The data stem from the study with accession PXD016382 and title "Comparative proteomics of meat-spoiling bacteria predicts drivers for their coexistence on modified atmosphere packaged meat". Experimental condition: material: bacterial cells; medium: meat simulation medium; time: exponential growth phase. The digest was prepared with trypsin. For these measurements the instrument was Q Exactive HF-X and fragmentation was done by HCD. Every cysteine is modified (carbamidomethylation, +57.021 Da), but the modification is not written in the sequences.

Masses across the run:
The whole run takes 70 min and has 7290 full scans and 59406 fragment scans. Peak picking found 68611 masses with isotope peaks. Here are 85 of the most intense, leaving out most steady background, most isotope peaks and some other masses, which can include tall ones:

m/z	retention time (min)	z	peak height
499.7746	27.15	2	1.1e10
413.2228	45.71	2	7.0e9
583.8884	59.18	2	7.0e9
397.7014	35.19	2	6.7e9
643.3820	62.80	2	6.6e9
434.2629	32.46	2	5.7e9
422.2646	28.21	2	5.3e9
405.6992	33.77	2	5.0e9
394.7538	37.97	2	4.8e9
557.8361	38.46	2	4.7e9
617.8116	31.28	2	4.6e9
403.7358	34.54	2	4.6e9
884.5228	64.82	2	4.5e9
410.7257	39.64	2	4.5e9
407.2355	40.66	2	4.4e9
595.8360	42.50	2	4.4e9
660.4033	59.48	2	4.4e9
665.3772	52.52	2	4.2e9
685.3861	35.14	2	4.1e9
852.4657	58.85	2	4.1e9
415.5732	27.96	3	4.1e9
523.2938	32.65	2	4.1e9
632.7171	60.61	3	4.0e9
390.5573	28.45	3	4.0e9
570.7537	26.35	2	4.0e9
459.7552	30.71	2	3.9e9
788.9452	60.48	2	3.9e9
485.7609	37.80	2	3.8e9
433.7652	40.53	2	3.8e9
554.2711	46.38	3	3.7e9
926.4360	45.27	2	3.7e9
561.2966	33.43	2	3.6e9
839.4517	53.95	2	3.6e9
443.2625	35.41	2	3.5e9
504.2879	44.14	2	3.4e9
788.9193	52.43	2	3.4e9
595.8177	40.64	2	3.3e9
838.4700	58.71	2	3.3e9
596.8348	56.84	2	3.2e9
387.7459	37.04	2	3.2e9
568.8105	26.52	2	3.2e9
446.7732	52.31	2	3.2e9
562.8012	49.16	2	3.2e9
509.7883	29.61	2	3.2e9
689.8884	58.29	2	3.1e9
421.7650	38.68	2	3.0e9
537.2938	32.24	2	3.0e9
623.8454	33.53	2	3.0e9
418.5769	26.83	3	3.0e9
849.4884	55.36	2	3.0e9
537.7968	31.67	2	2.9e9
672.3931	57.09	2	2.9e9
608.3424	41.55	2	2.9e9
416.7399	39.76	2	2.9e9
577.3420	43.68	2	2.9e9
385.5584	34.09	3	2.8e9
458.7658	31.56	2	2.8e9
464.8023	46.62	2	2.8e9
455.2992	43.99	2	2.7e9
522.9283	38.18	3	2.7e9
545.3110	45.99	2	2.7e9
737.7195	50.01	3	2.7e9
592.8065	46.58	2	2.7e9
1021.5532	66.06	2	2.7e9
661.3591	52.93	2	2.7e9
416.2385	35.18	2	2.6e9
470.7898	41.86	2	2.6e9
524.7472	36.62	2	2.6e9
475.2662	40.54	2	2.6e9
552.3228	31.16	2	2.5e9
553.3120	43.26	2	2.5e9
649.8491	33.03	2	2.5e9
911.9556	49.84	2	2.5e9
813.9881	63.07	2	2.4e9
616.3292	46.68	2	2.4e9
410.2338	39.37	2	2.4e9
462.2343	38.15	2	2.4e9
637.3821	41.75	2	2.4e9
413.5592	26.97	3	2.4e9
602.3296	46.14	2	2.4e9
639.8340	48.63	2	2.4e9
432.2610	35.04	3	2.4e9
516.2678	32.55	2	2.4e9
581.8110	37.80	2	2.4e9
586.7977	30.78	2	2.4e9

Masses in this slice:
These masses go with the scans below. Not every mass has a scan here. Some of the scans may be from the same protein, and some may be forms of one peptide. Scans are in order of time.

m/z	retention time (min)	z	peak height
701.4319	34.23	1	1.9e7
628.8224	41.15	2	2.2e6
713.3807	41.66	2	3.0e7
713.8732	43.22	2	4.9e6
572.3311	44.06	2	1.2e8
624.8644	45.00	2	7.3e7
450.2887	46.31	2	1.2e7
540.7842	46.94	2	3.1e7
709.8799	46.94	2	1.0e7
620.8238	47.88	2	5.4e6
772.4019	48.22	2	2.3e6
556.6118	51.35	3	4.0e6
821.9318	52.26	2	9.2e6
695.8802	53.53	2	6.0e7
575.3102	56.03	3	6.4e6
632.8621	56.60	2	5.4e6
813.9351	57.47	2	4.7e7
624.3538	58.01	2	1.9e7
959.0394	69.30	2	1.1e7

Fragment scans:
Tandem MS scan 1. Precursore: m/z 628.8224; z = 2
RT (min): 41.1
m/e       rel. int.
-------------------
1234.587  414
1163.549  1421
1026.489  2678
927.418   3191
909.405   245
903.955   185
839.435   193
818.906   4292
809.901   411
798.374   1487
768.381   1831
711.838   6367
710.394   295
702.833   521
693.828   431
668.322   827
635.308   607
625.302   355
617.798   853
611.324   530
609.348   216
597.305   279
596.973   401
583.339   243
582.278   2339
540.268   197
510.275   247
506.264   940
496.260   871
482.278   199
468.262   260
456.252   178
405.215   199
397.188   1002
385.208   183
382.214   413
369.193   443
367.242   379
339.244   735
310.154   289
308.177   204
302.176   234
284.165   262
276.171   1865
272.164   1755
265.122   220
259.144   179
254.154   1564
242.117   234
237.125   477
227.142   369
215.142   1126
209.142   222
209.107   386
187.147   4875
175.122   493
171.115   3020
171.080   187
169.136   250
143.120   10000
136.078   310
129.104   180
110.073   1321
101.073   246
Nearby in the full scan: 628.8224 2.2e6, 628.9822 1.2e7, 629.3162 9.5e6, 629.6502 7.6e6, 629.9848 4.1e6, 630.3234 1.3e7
Interpretation: TYENAISLAM[Oxidation]K
Estimated probability: 60%
Alternative assignments: none close
Peaks accounted for: immonium Y (136.078); a2 (237.125); b2 (265.122)

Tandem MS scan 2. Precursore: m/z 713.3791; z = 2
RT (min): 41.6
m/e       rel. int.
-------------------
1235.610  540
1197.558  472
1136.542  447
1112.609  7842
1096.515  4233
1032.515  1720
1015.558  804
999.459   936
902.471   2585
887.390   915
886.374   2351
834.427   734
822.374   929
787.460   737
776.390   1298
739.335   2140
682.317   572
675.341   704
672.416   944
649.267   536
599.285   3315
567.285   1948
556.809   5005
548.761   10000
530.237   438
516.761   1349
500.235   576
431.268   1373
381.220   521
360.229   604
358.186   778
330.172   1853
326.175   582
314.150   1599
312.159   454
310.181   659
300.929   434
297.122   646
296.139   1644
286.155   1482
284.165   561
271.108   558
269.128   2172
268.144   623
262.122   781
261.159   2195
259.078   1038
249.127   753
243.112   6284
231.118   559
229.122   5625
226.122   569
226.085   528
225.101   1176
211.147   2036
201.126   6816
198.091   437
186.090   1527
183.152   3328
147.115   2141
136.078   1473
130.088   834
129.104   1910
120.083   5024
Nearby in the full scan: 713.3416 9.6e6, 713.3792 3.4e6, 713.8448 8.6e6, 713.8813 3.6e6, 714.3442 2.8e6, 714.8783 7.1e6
Interpretation: ANGAPIDDGAINGIK
Estimated probability: 99%
Alternative assignments: none close
Peaks accounted for: y1-H2O (129.104); y1-NH3 (130.088); y1 (147.115); b2 (186.090); b3-H2O (225.101); b3-NH3 (226.085); internal GAP (226.122); b3 (243.112); a4 (286.155); b4-H2O (296.139); b4-NH3 (297.122); b4 (314.150); internal PID (326.175); y4 (431.268); y11++ (556.809); y7 (672.416); y9 (902.471); y10 (1015.558); y11 (1112.609)

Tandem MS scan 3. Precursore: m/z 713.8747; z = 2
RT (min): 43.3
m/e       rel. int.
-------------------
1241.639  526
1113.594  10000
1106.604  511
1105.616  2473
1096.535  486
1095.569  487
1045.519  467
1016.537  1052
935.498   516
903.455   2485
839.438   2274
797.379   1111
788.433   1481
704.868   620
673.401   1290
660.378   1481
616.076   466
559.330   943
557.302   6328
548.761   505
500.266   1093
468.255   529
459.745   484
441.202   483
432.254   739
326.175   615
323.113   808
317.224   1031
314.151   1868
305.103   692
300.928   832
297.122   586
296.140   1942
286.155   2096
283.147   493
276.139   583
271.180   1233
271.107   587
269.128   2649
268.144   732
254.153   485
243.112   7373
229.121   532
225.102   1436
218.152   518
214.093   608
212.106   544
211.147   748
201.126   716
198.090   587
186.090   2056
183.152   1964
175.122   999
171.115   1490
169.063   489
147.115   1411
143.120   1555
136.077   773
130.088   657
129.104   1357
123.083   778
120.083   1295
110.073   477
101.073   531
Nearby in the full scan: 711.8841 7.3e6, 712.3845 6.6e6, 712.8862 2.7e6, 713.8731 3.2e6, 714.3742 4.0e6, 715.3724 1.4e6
Relative to scan 2, this peptide measures about 0.99 Da heavier. Recurring here: scan 2's b2, b3, b4 and y1. Shifted by that mass: that scan's y4 to 432.254, y7 to 673.401, y9 to 903.455, y10 to 1016.537, y11 to 1113.594.
Interpretation: ANGAPIDDGAIN[Deamidated]GIK
Estimated probability: 98%
Alternative assignments: none close
Peaks accounted for: y1-H2O (129.104); y1-NH3 (130.088); internal GI-CO (143.120); y1 (147.115); b2-NH3 (169.063); internal GI (171.115); internal PI-CO (183.152); b2 (186.090); internal ID-CO (201.126); internal PI (211.147); b3-H2O (225.102); internal ID (229.121); b3 (243.112); a4 (286.155); b4-H2O (296.140); b4-NH3 (297.122); b4 (314.151); y3 (317.224); internal PID (326.175); y4 (432.254); internal PIDD (441.202); y11++ (557.302); y7 (673.401); precursor-H2O++ (704.868); y8 (788.433); y9 (903.455); y10 (1016.537); y11 (1113.594)

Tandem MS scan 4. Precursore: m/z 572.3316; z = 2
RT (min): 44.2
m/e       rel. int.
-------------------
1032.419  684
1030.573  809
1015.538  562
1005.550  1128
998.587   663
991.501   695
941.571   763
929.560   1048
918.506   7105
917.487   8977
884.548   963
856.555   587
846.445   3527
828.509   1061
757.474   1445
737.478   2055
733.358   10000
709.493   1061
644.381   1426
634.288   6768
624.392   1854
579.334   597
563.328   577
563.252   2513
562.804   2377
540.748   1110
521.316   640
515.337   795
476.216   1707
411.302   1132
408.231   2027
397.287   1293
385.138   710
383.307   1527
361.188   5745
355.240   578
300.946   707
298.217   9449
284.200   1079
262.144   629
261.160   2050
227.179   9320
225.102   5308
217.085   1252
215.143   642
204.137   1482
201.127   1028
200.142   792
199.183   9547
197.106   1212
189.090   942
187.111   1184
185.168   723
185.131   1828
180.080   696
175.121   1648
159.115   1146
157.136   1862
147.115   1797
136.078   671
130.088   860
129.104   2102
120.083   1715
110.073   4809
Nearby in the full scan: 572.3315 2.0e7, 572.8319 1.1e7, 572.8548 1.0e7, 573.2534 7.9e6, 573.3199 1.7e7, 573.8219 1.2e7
Interpretation: none found

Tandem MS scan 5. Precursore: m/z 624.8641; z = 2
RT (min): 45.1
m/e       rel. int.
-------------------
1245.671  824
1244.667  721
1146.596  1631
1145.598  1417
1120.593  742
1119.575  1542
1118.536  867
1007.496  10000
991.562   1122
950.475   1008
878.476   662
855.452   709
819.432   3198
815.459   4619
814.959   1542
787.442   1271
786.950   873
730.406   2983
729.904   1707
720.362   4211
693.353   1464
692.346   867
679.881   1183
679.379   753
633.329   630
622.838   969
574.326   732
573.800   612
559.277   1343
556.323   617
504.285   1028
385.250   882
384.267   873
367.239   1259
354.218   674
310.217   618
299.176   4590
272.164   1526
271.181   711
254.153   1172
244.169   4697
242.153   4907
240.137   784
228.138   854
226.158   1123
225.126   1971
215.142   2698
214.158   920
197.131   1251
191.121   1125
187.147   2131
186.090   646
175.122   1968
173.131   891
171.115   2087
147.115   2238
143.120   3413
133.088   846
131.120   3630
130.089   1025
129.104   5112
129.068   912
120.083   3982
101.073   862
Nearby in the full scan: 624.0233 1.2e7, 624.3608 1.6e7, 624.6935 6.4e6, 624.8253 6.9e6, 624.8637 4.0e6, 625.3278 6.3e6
Interpretation: KEGVLAFLM[Oxidation]PK
Estimated probability: 70%
Alternative assignments: none close
Peaks accounted for: immonium F (120.083); y1-NH3 (130.089); y1 (147.115); b2-H2O (240.137); y2 (244.169); y4 (504.285); y9 (991.562); y10 (1120.593)

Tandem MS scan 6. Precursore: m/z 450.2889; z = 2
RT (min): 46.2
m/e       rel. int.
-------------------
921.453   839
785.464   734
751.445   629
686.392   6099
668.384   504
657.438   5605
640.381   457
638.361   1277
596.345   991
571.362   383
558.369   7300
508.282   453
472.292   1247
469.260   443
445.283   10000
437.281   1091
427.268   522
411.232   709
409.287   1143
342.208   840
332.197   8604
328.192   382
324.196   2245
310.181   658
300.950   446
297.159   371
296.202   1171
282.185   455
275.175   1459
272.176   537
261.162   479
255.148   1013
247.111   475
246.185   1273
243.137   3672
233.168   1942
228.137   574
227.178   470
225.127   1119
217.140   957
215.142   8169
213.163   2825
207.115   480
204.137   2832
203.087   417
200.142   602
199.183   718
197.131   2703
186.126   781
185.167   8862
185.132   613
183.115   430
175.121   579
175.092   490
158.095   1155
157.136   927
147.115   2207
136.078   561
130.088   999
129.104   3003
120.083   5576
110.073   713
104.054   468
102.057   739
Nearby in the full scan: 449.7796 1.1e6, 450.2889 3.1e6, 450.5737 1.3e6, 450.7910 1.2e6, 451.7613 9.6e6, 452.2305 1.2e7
Interpretation: ELVILGAGK
Estimated probability: 99%
Alternative assignments: none close
Peaks accounted for: a1 (102.057); y1-H2O (129.104); y1-NH3 (130.088); y1 (147.115); internal LV-CO (185.167); y2-H2O (186.126); internal IL-CO (199.183); y2 (204.137); internal LV (213.163); a2 (215.142); b2-H2O (225.127); internal IL (227.178); b2 (243.137); y3 (275.175); b3-H2O (324.196); y4 (332.197); b3 (342.208); b4-H2O (437.281); y5 (445.283); y6 (558.369); y7 (657.438)

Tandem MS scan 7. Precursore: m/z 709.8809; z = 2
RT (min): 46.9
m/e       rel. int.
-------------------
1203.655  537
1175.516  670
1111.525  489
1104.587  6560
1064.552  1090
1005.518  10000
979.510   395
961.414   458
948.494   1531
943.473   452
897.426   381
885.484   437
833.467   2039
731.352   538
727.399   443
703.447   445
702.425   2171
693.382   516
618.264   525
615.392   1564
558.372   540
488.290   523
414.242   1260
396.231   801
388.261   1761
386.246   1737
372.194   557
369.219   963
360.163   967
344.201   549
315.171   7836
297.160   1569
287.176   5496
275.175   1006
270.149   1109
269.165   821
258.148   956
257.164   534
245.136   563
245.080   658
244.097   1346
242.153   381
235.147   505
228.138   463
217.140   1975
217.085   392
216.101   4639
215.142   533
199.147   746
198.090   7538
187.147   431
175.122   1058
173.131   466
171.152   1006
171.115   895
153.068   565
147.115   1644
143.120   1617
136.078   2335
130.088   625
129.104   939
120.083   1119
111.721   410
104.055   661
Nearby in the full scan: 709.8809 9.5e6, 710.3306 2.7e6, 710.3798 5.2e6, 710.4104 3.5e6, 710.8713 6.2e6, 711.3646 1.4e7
Interpretation: GSAVVGDMSGGLLQK
Estimated probability: 99%
Alternative assignments: none close
Peaks accounted for: immonium M (104.055); y1-H2O (129.104); y1-NH3 (130.088); internal AV-CO (143.120); y1 (147.115); internal AV (171.115); internal VV-CO (171.152); b3-H2O (198.090); internal VV (199.147); b3 (216.101); internal GGL (228.138); internal LQ (242.153); y2-H2O (257.164); y2-NH3 (258.148); y2 (275.175); a4 (287.176); b4-H2O (297.160); b4 (315.171); a5 (386.246); y3 (388.261); b5-H2O (396.231); b5 (414.242); y5 (558.372); y6 (615.392); y7 (702.425); y8 (833.467); y9 (948.494); y10 (1005.518); y11 (1104.587); y12 (1203.655)

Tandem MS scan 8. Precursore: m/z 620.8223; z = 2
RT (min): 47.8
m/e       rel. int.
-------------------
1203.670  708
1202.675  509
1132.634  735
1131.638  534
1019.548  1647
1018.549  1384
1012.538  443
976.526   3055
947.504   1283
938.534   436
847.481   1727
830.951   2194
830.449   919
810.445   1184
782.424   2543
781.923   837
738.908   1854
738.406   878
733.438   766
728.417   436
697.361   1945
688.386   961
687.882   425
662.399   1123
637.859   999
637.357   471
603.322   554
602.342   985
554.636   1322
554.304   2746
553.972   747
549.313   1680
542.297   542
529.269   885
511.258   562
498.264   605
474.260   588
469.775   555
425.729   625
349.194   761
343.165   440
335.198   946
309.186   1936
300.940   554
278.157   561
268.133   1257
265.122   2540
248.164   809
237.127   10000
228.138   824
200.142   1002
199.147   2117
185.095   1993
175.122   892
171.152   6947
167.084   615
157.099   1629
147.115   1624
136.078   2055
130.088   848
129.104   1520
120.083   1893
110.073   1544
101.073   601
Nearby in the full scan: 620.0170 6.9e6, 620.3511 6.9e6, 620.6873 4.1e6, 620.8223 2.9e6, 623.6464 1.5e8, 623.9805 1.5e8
Interpretation: TYENAISLAMK
Estimated probability: 99%
Alternative assignments: none close
Peaks accounted for: y1-H2O (129.104); y1-NH3 (130.088); immonium Y (136.078); y1 (147.115); a2 (237.127); b2 (265.122); y2 (278.157); y3 (349.194); y5 (549.313); y6 (662.399); y7 (733.438); y8-NH3 (830.449); y8 (847.481); y9 (976.526)
Further peaks fit a co-eluting peptide: VVPSTTAAIAHIAQYSTK (3+, m/z 620.02): b2 (199.147); y2 (248.164); y3 (335.198); y4 (498.264); y6 (697.361); y7 (810.445); y8 (947.504); y9 (1018.549); y10 (1131.638); y11 (1202.675)

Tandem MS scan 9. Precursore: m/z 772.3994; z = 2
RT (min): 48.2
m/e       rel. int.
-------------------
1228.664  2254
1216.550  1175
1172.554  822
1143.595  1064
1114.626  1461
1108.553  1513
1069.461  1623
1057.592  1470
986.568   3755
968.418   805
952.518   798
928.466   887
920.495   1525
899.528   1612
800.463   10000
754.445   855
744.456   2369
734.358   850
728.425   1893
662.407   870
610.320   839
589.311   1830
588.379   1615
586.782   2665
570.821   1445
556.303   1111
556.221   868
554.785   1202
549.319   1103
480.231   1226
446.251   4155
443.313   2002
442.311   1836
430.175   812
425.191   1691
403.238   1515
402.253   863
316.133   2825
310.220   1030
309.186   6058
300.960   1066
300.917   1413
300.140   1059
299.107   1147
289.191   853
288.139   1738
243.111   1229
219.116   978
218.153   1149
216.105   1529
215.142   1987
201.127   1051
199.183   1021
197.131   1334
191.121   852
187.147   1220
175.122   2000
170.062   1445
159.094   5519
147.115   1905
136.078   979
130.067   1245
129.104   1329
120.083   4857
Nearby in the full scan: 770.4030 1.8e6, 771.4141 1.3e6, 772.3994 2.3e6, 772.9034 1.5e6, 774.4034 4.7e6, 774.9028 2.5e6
Interpretation: WENGASVPDINTLK
Estimated probability: 99%
Alternative assignments: none close
Peaks accounted for: y1-H2O (129.104); y1 (147.115); immonium W (159.094); internal NGA (243.111); a2 (288.139); b2 (316.133); b3 (430.175); y5 (588.379); y7 (800.463); y8 (899.528); y9 (986.568); y10 (1057.592); y11 (1114.626); y12 (1228.664)

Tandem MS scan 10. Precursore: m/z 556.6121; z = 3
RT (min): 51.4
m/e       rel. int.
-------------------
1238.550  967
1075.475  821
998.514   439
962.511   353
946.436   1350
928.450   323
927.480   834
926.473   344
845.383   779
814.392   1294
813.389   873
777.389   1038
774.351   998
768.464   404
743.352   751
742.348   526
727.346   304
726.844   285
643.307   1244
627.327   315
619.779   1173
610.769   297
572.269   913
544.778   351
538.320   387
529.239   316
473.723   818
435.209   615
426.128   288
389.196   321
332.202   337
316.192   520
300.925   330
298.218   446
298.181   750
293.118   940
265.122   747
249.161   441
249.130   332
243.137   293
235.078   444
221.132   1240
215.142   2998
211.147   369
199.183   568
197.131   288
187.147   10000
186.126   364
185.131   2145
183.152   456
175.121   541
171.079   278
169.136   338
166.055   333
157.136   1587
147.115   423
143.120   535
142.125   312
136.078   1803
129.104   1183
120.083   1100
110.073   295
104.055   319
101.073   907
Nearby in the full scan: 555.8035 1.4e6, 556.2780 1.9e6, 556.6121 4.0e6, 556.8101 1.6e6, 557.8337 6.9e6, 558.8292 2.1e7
Interpretation: TLTIYETAMAHMER selected as M+1
Estimated probability: 99%
Alternative assignments: none close
Peaks accounted for: immonium M (104.055); immonium H (110.073); immonium Y (136.078); y1 (175.121); a2 (187.147); b2-H2O (197.131); b2 (215.142); internal YE-CO (265.122); internal YE (293.118); b3-H2O (298.181); b3 (316.192); y3 (435.209); y8++ (473.723); y9-H2O++ (529.239); y4 (572.269); y10-H2O++ (610.769); y10++ (619.779); y5 (643.307); y12++ (726.844); y12++ isotope (727.346); y6 (774.351); y7 (845.383); y8 (946.436); y9 (1075.475); y10 (1238.550)

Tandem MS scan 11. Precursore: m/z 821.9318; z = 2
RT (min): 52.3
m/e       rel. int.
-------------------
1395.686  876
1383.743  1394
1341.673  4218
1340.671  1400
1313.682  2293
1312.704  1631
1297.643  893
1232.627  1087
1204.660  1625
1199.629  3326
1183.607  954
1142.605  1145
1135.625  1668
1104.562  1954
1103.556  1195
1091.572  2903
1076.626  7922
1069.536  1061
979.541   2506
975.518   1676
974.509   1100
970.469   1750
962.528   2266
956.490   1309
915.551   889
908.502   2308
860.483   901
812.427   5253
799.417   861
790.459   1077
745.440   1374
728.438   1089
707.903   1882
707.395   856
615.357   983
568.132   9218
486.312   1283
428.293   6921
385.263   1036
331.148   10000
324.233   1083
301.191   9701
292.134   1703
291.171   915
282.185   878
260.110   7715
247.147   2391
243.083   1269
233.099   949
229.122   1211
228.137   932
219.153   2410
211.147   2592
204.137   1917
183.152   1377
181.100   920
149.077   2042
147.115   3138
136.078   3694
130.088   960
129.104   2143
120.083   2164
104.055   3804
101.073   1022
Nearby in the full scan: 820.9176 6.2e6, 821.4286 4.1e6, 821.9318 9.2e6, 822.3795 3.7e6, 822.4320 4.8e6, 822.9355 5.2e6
Interpretation: MQALGYAYAM[Oxidation]VPAIK
Estimated probability: 99%
Alternative assignments: none close
Peaks accounted for: immonium Q (101.073); immonium M (104.055); y1-H2O (129.104); y1-NH3 (130.088); immonium Y (136.078); y1 (147.115); b2-NH3 (243.083); b2 (260.110); internal PAI (282.185); internal GYA (292.134); b3 (331.148); y4 (428.293); y7 (745.440); y8 (908.502); y9 (979.541); y11-CH4SO (1135.625); y10 (1142.605); y11 (1199.629); y12 (1312.704); y13 (1383.743)
Further peaks fit a co-eluting peptide: VFYQENMIETPLR (2+, m/z 820.42): b2 (247.147); y3 (385.263); y4 (486.312); y5 (615.357); y6 (728.438)

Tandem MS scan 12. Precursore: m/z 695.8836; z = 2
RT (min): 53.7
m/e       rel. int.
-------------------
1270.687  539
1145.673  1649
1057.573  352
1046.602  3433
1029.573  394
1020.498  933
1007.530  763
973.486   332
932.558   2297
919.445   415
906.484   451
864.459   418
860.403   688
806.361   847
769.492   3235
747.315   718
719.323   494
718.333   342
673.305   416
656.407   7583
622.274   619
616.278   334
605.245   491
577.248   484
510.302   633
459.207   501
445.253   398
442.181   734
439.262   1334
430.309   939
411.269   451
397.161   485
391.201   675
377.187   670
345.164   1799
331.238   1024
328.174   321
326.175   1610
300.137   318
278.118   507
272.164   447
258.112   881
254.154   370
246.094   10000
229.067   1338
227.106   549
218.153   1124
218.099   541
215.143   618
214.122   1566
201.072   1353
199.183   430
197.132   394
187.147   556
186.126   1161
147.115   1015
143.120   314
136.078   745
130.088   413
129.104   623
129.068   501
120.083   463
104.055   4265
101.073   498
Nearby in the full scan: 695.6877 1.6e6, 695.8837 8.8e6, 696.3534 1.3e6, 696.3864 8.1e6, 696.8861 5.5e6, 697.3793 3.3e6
Interpretation: MNVNYLPEVIAK
Estimated probability: 99%
Alternative assignments: none close
Peaks accounted for: immonium M (104.055); y1-H2O (129.104); y1-NH3 (130.088); immonium Y (136.078); y1 (147.115); internal NV-CO (186.126); internal NV (214.122); a2 (218.099); y2 (218.153); internal PE (227.106); b2-NH3 (229.067); b2 (246.094); internal NY (278.118); internal PEV (326.175); y3 (331.238); b3 (345.164); internal VNY (377.187); internal NYL (391.201); y4 (430.309); internal LPEV (439.262); b4-NH3 (442.181); b4 (459.207); internal PEVIA (510.302); b5-NH3 (605.245); b5 (622.274); y6 (656.407); b6-NH3 (718.333); y7 (769.492); y8 (932.558); y9-NH3 (1029.573); y9 (1046.602); y10 (1145.673)
Further peaks fit a co-eluting peptide: DRDTQMLLQQETMALYK (3+, m/z 695.35): b5 (616.278); b6 (747.315); b7 (860.403); b8 (973.486)

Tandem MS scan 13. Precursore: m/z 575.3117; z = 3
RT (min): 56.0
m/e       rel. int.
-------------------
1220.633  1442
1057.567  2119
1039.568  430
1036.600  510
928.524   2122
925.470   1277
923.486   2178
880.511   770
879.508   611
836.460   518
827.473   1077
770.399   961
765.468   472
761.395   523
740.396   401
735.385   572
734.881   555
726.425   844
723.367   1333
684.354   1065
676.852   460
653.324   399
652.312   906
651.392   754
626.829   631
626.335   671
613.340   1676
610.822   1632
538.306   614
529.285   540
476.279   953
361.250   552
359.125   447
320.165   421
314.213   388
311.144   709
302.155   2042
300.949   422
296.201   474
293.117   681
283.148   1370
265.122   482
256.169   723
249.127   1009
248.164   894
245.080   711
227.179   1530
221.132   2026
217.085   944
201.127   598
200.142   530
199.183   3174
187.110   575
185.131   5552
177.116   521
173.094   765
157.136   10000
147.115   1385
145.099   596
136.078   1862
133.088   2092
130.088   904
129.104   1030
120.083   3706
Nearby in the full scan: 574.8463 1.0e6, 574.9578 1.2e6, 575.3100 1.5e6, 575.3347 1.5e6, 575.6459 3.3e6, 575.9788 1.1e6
Interpretation: ALATFYETTIHDLTK
Estimated probability: 99%
Alternative assignments: none close
Peaks accounted for: immonium F (120.083); y1-H2O (129.104); y1-NH3 (130.088); immonium Y (136.078); internal AT-CO (145.099); y1 (147.115); a2 (157.136); internal AT (173.094); b2 (185.131); internal TF-CO (221.132); y2 (248.164); internal TF (249.127); b3 (256.169); internal YE-CO (265.122); internal FY-CO (283.148); internal YE (293.117); internal ATF-H2O (302.155); internal FY (311.144); internal ATF (320.165); y3 (361.250); y4 (476.279); y9++ (529.285); y10++ (610.822); y5 (613.340); y11++ (684.354); y6 (726.425); y12++ (734.881); y12++ isotope (735.385); y13-H2O++ (761.395); y13++ (770.399); y7 (827.473); y8 (928.524); y9 (1057.567); y10 (1220.633)

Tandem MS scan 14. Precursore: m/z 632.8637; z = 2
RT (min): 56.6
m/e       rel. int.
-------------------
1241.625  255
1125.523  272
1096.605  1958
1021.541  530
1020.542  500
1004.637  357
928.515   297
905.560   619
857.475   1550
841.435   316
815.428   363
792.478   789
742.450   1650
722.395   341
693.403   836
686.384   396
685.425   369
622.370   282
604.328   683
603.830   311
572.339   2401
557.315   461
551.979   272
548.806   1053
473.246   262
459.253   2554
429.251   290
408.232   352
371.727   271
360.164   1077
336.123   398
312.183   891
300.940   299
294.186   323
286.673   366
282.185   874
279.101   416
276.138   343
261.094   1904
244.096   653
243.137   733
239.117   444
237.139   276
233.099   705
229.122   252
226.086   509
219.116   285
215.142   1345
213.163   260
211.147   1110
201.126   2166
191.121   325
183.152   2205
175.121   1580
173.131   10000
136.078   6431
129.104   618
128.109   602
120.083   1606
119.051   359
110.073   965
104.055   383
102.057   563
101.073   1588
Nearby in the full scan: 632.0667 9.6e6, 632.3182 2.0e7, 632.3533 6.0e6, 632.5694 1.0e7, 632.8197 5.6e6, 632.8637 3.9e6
Interpretation: MEVLVATINFK
Estimated probability: 99%
Alternative assignments: none close
Peaks accounted for: immonium E (102.057); immonium M (104.055); immonium F (120.083); y1-H2O (129.104); a2 (233.099); b2 (261.094); y2 (294.186); b3 (360.164); y3 (408.232); b4 (473.246); y5 (622.370); y6 (693.403); y7 (792.478); y8 (905.560); y9 (1004.637)
Further peaks fit a co-eluting peptide: IEPIAFQPALENHLFR (3+, m/z 632.35): y1 (175.121); b2 (243.137); y4 (572.339); y5 (686.384); y6 (815.428); y7 (928.515); y9 (1096.605)

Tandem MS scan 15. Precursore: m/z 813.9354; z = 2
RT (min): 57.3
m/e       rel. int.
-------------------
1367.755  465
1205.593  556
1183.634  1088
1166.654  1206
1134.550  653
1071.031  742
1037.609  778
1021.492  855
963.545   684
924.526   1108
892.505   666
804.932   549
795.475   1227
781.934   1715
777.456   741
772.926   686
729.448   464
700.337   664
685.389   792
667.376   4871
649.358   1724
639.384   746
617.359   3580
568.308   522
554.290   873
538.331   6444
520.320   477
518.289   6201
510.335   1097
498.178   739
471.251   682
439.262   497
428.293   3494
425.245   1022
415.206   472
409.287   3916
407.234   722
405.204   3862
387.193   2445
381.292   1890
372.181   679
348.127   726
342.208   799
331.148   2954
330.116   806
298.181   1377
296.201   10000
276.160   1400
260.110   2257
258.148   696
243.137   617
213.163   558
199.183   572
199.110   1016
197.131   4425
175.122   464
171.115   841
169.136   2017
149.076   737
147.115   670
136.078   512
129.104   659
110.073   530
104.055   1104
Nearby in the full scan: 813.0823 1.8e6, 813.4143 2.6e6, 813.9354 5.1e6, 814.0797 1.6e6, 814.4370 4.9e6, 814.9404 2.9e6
Compared with scan 11, this peptide measures about 15.99 Da lighter. Shared peaks include that scan's b2, b3, y1 and y4. Moved by the same mass: scan 11's y7 to 729.448, y8 to 892.505, y9 to 963.545, y11 to 1183.634, y13 to 1367.755.
Interpretation: MQALGYAYAMVPAIK
Estimated probability: 99%
Alternative assignments: none close
Peaks accounted for: immonium M (104.055); y1-H2O (129.104); immonium Y (136.078); y1 (147.115); b2 (260.110); b3 (331.148); y4 (428.293); y5-NH3 (510.335); y7 (729.448); precursor-H2O++ (804.932); y8 (892.505); y9 (963.545); y11 (1183.634); y13 (1367.755)

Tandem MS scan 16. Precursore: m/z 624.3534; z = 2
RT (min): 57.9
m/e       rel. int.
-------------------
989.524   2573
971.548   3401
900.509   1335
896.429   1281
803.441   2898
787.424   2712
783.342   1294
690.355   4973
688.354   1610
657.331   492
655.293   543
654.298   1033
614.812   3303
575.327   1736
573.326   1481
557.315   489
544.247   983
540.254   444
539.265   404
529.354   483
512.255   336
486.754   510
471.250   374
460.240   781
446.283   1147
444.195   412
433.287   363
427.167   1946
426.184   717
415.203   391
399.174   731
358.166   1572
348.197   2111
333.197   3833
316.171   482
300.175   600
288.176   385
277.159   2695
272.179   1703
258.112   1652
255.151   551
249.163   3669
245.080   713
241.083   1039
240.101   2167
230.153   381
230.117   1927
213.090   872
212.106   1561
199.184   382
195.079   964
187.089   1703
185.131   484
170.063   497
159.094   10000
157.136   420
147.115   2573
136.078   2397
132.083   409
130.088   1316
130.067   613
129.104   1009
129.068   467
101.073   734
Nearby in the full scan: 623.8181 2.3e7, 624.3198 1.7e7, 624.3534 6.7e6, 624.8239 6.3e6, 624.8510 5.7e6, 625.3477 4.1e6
Interpretation: YLAIVDLGMPR
Estimated probability: 99%
Alternative assignments: none close
Peaks accounted for: immonium Y (136.078); a2 (249.163); y2-NH3 (255.151); y2 (272.179); b2 (277.159); b3 (348.197); y4 (460.240); y5 (573.326); y6 (688.354); y7 (787.424); y8 (900.509); y9 (971.548)
Further peaks fit a co-eluting peptide: QEWIDELWK (2+, m/z 623.82): y1 (147.115); b2 (258.112); y2 (333.197); b3 (444.195); y3 (446.283); y4 (575.327); y5 (690.355); y6 (803.441); y7 (989.524)

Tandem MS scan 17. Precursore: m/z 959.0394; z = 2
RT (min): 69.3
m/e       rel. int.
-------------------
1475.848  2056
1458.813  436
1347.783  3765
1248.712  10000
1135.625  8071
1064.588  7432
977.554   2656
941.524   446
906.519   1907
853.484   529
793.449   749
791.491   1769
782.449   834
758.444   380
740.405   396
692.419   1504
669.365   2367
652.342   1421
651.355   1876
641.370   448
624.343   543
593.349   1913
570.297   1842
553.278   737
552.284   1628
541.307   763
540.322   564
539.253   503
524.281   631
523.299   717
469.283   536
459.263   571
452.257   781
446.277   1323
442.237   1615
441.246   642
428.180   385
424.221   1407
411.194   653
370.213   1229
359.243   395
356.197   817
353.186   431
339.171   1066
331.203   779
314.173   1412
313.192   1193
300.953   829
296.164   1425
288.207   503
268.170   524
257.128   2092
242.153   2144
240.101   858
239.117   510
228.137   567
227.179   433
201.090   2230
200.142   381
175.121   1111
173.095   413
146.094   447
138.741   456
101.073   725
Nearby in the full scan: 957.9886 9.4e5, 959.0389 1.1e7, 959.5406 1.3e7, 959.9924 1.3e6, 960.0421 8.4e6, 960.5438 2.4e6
Interpretation: EALQQVLASADVVFSALR
Estimated probability: 99%
Alternative assignments: none close
Peaks accounted for: immonium Q (101.073); a2 (173.095); y1 (175.121); internal QV-CO (200.142); b2 (201.090); internal QV (228.137); internal LQ (242.153); internal QQ (257.128); y2 (288.207); b3-H2O (296.164); internal ALQ (313.192); b3 (314.173); internal QQV (356.197); y3 (359.243); internal LQQ (370.213); b4-H2O (424.221); b4 (442.237); y4 (446.277); internal LQQV (469.283); y10-NH3++ (524.281); b5-H2O (552.284); b5 (570.297); y5 (593.349); a6 (641.370); b6-H2O (651.355); b6-NH3 (652.342); b6 (669.365); y6 (692.419); b7 (782.449); y7 (791.491); y15-H2O++ (793.449); b8 (853.484); y8 (906.519); y9 (977.554); y10 (1064.588); y11 (1135.625); y12 (1248.712); y13 (1347.783); y14-NH3 (1458.813); y14 (1475.848)

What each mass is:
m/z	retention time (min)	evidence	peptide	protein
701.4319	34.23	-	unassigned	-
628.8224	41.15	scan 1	TYENAISLAM[Oxidation]K (uncertain)	hemA, if the peptide is right
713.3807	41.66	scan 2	ANGAPIDDGAINGIK	levG
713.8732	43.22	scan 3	ANGAPIDDGAIN[Deamidated]GIK	levG
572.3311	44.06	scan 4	unassigned	-
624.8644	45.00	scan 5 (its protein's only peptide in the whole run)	KEGVLAFLM[Oxidation]PK (uncertain)	site-specific DNA-methyltransferase (adenine-specific) (A0AAW9JW71), if the peptide is right (rests on one peptide)
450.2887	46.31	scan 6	ELVILGAGK	hemA
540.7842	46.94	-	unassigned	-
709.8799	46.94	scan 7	GSAVVGDMSGGLLQK	levG
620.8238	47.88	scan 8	TYENAISLAMK	hemA
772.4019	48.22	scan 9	WENGASVPDINTLK	HTH-type transcriptional regulator Xre (A0A1D2KM75)
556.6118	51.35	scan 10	TLTIYETAMAHMER selected as M+1	hemA
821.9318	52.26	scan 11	MQALGYAYAM[Oxidation]VPAIK	levG
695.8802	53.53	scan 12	MNVNYLPEVIAK	Putative Thioredoxin domain-containing protein (A0A2X0QWT0)
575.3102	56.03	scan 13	ALATFYETTIHDLTK	HTH-type transcriptional regulator Xre (A0A1D2KM75)
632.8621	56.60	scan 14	MEVLVATINFK	hemA
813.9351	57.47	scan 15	MQALGYAYAMVPAIK	levG
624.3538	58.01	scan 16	YLAIVDLGMPR	hemA
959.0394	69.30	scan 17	EALQQVLASADVVFSALR	hemA

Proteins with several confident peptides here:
- Scans 2, 3, 7, 11 and 15: 3 peptides of PTS mannose transporter subunit IID (levG, A0A1D2KE59). These scans cover residues 36-50, 93-107 and 172-186 of its 281 residues.
- Scans 6, 8, 10, 14, 16 and 17: 6 peptides of Glutamyl-tRNA reductase (hemA, A0A1D2KTM0). These scans cover residues 1-11, 185-193, 217-227, 236-253, 270-280 and 349-362 of its 430 residues. Scan 1 may belong here too.
- Scans 9 and 13: 2 peptides of HTH-type transcriptional regulator Xre (BTBSAS_50015, A0A1D2KM75). These scans cover residues 34-62 of its 62 residues.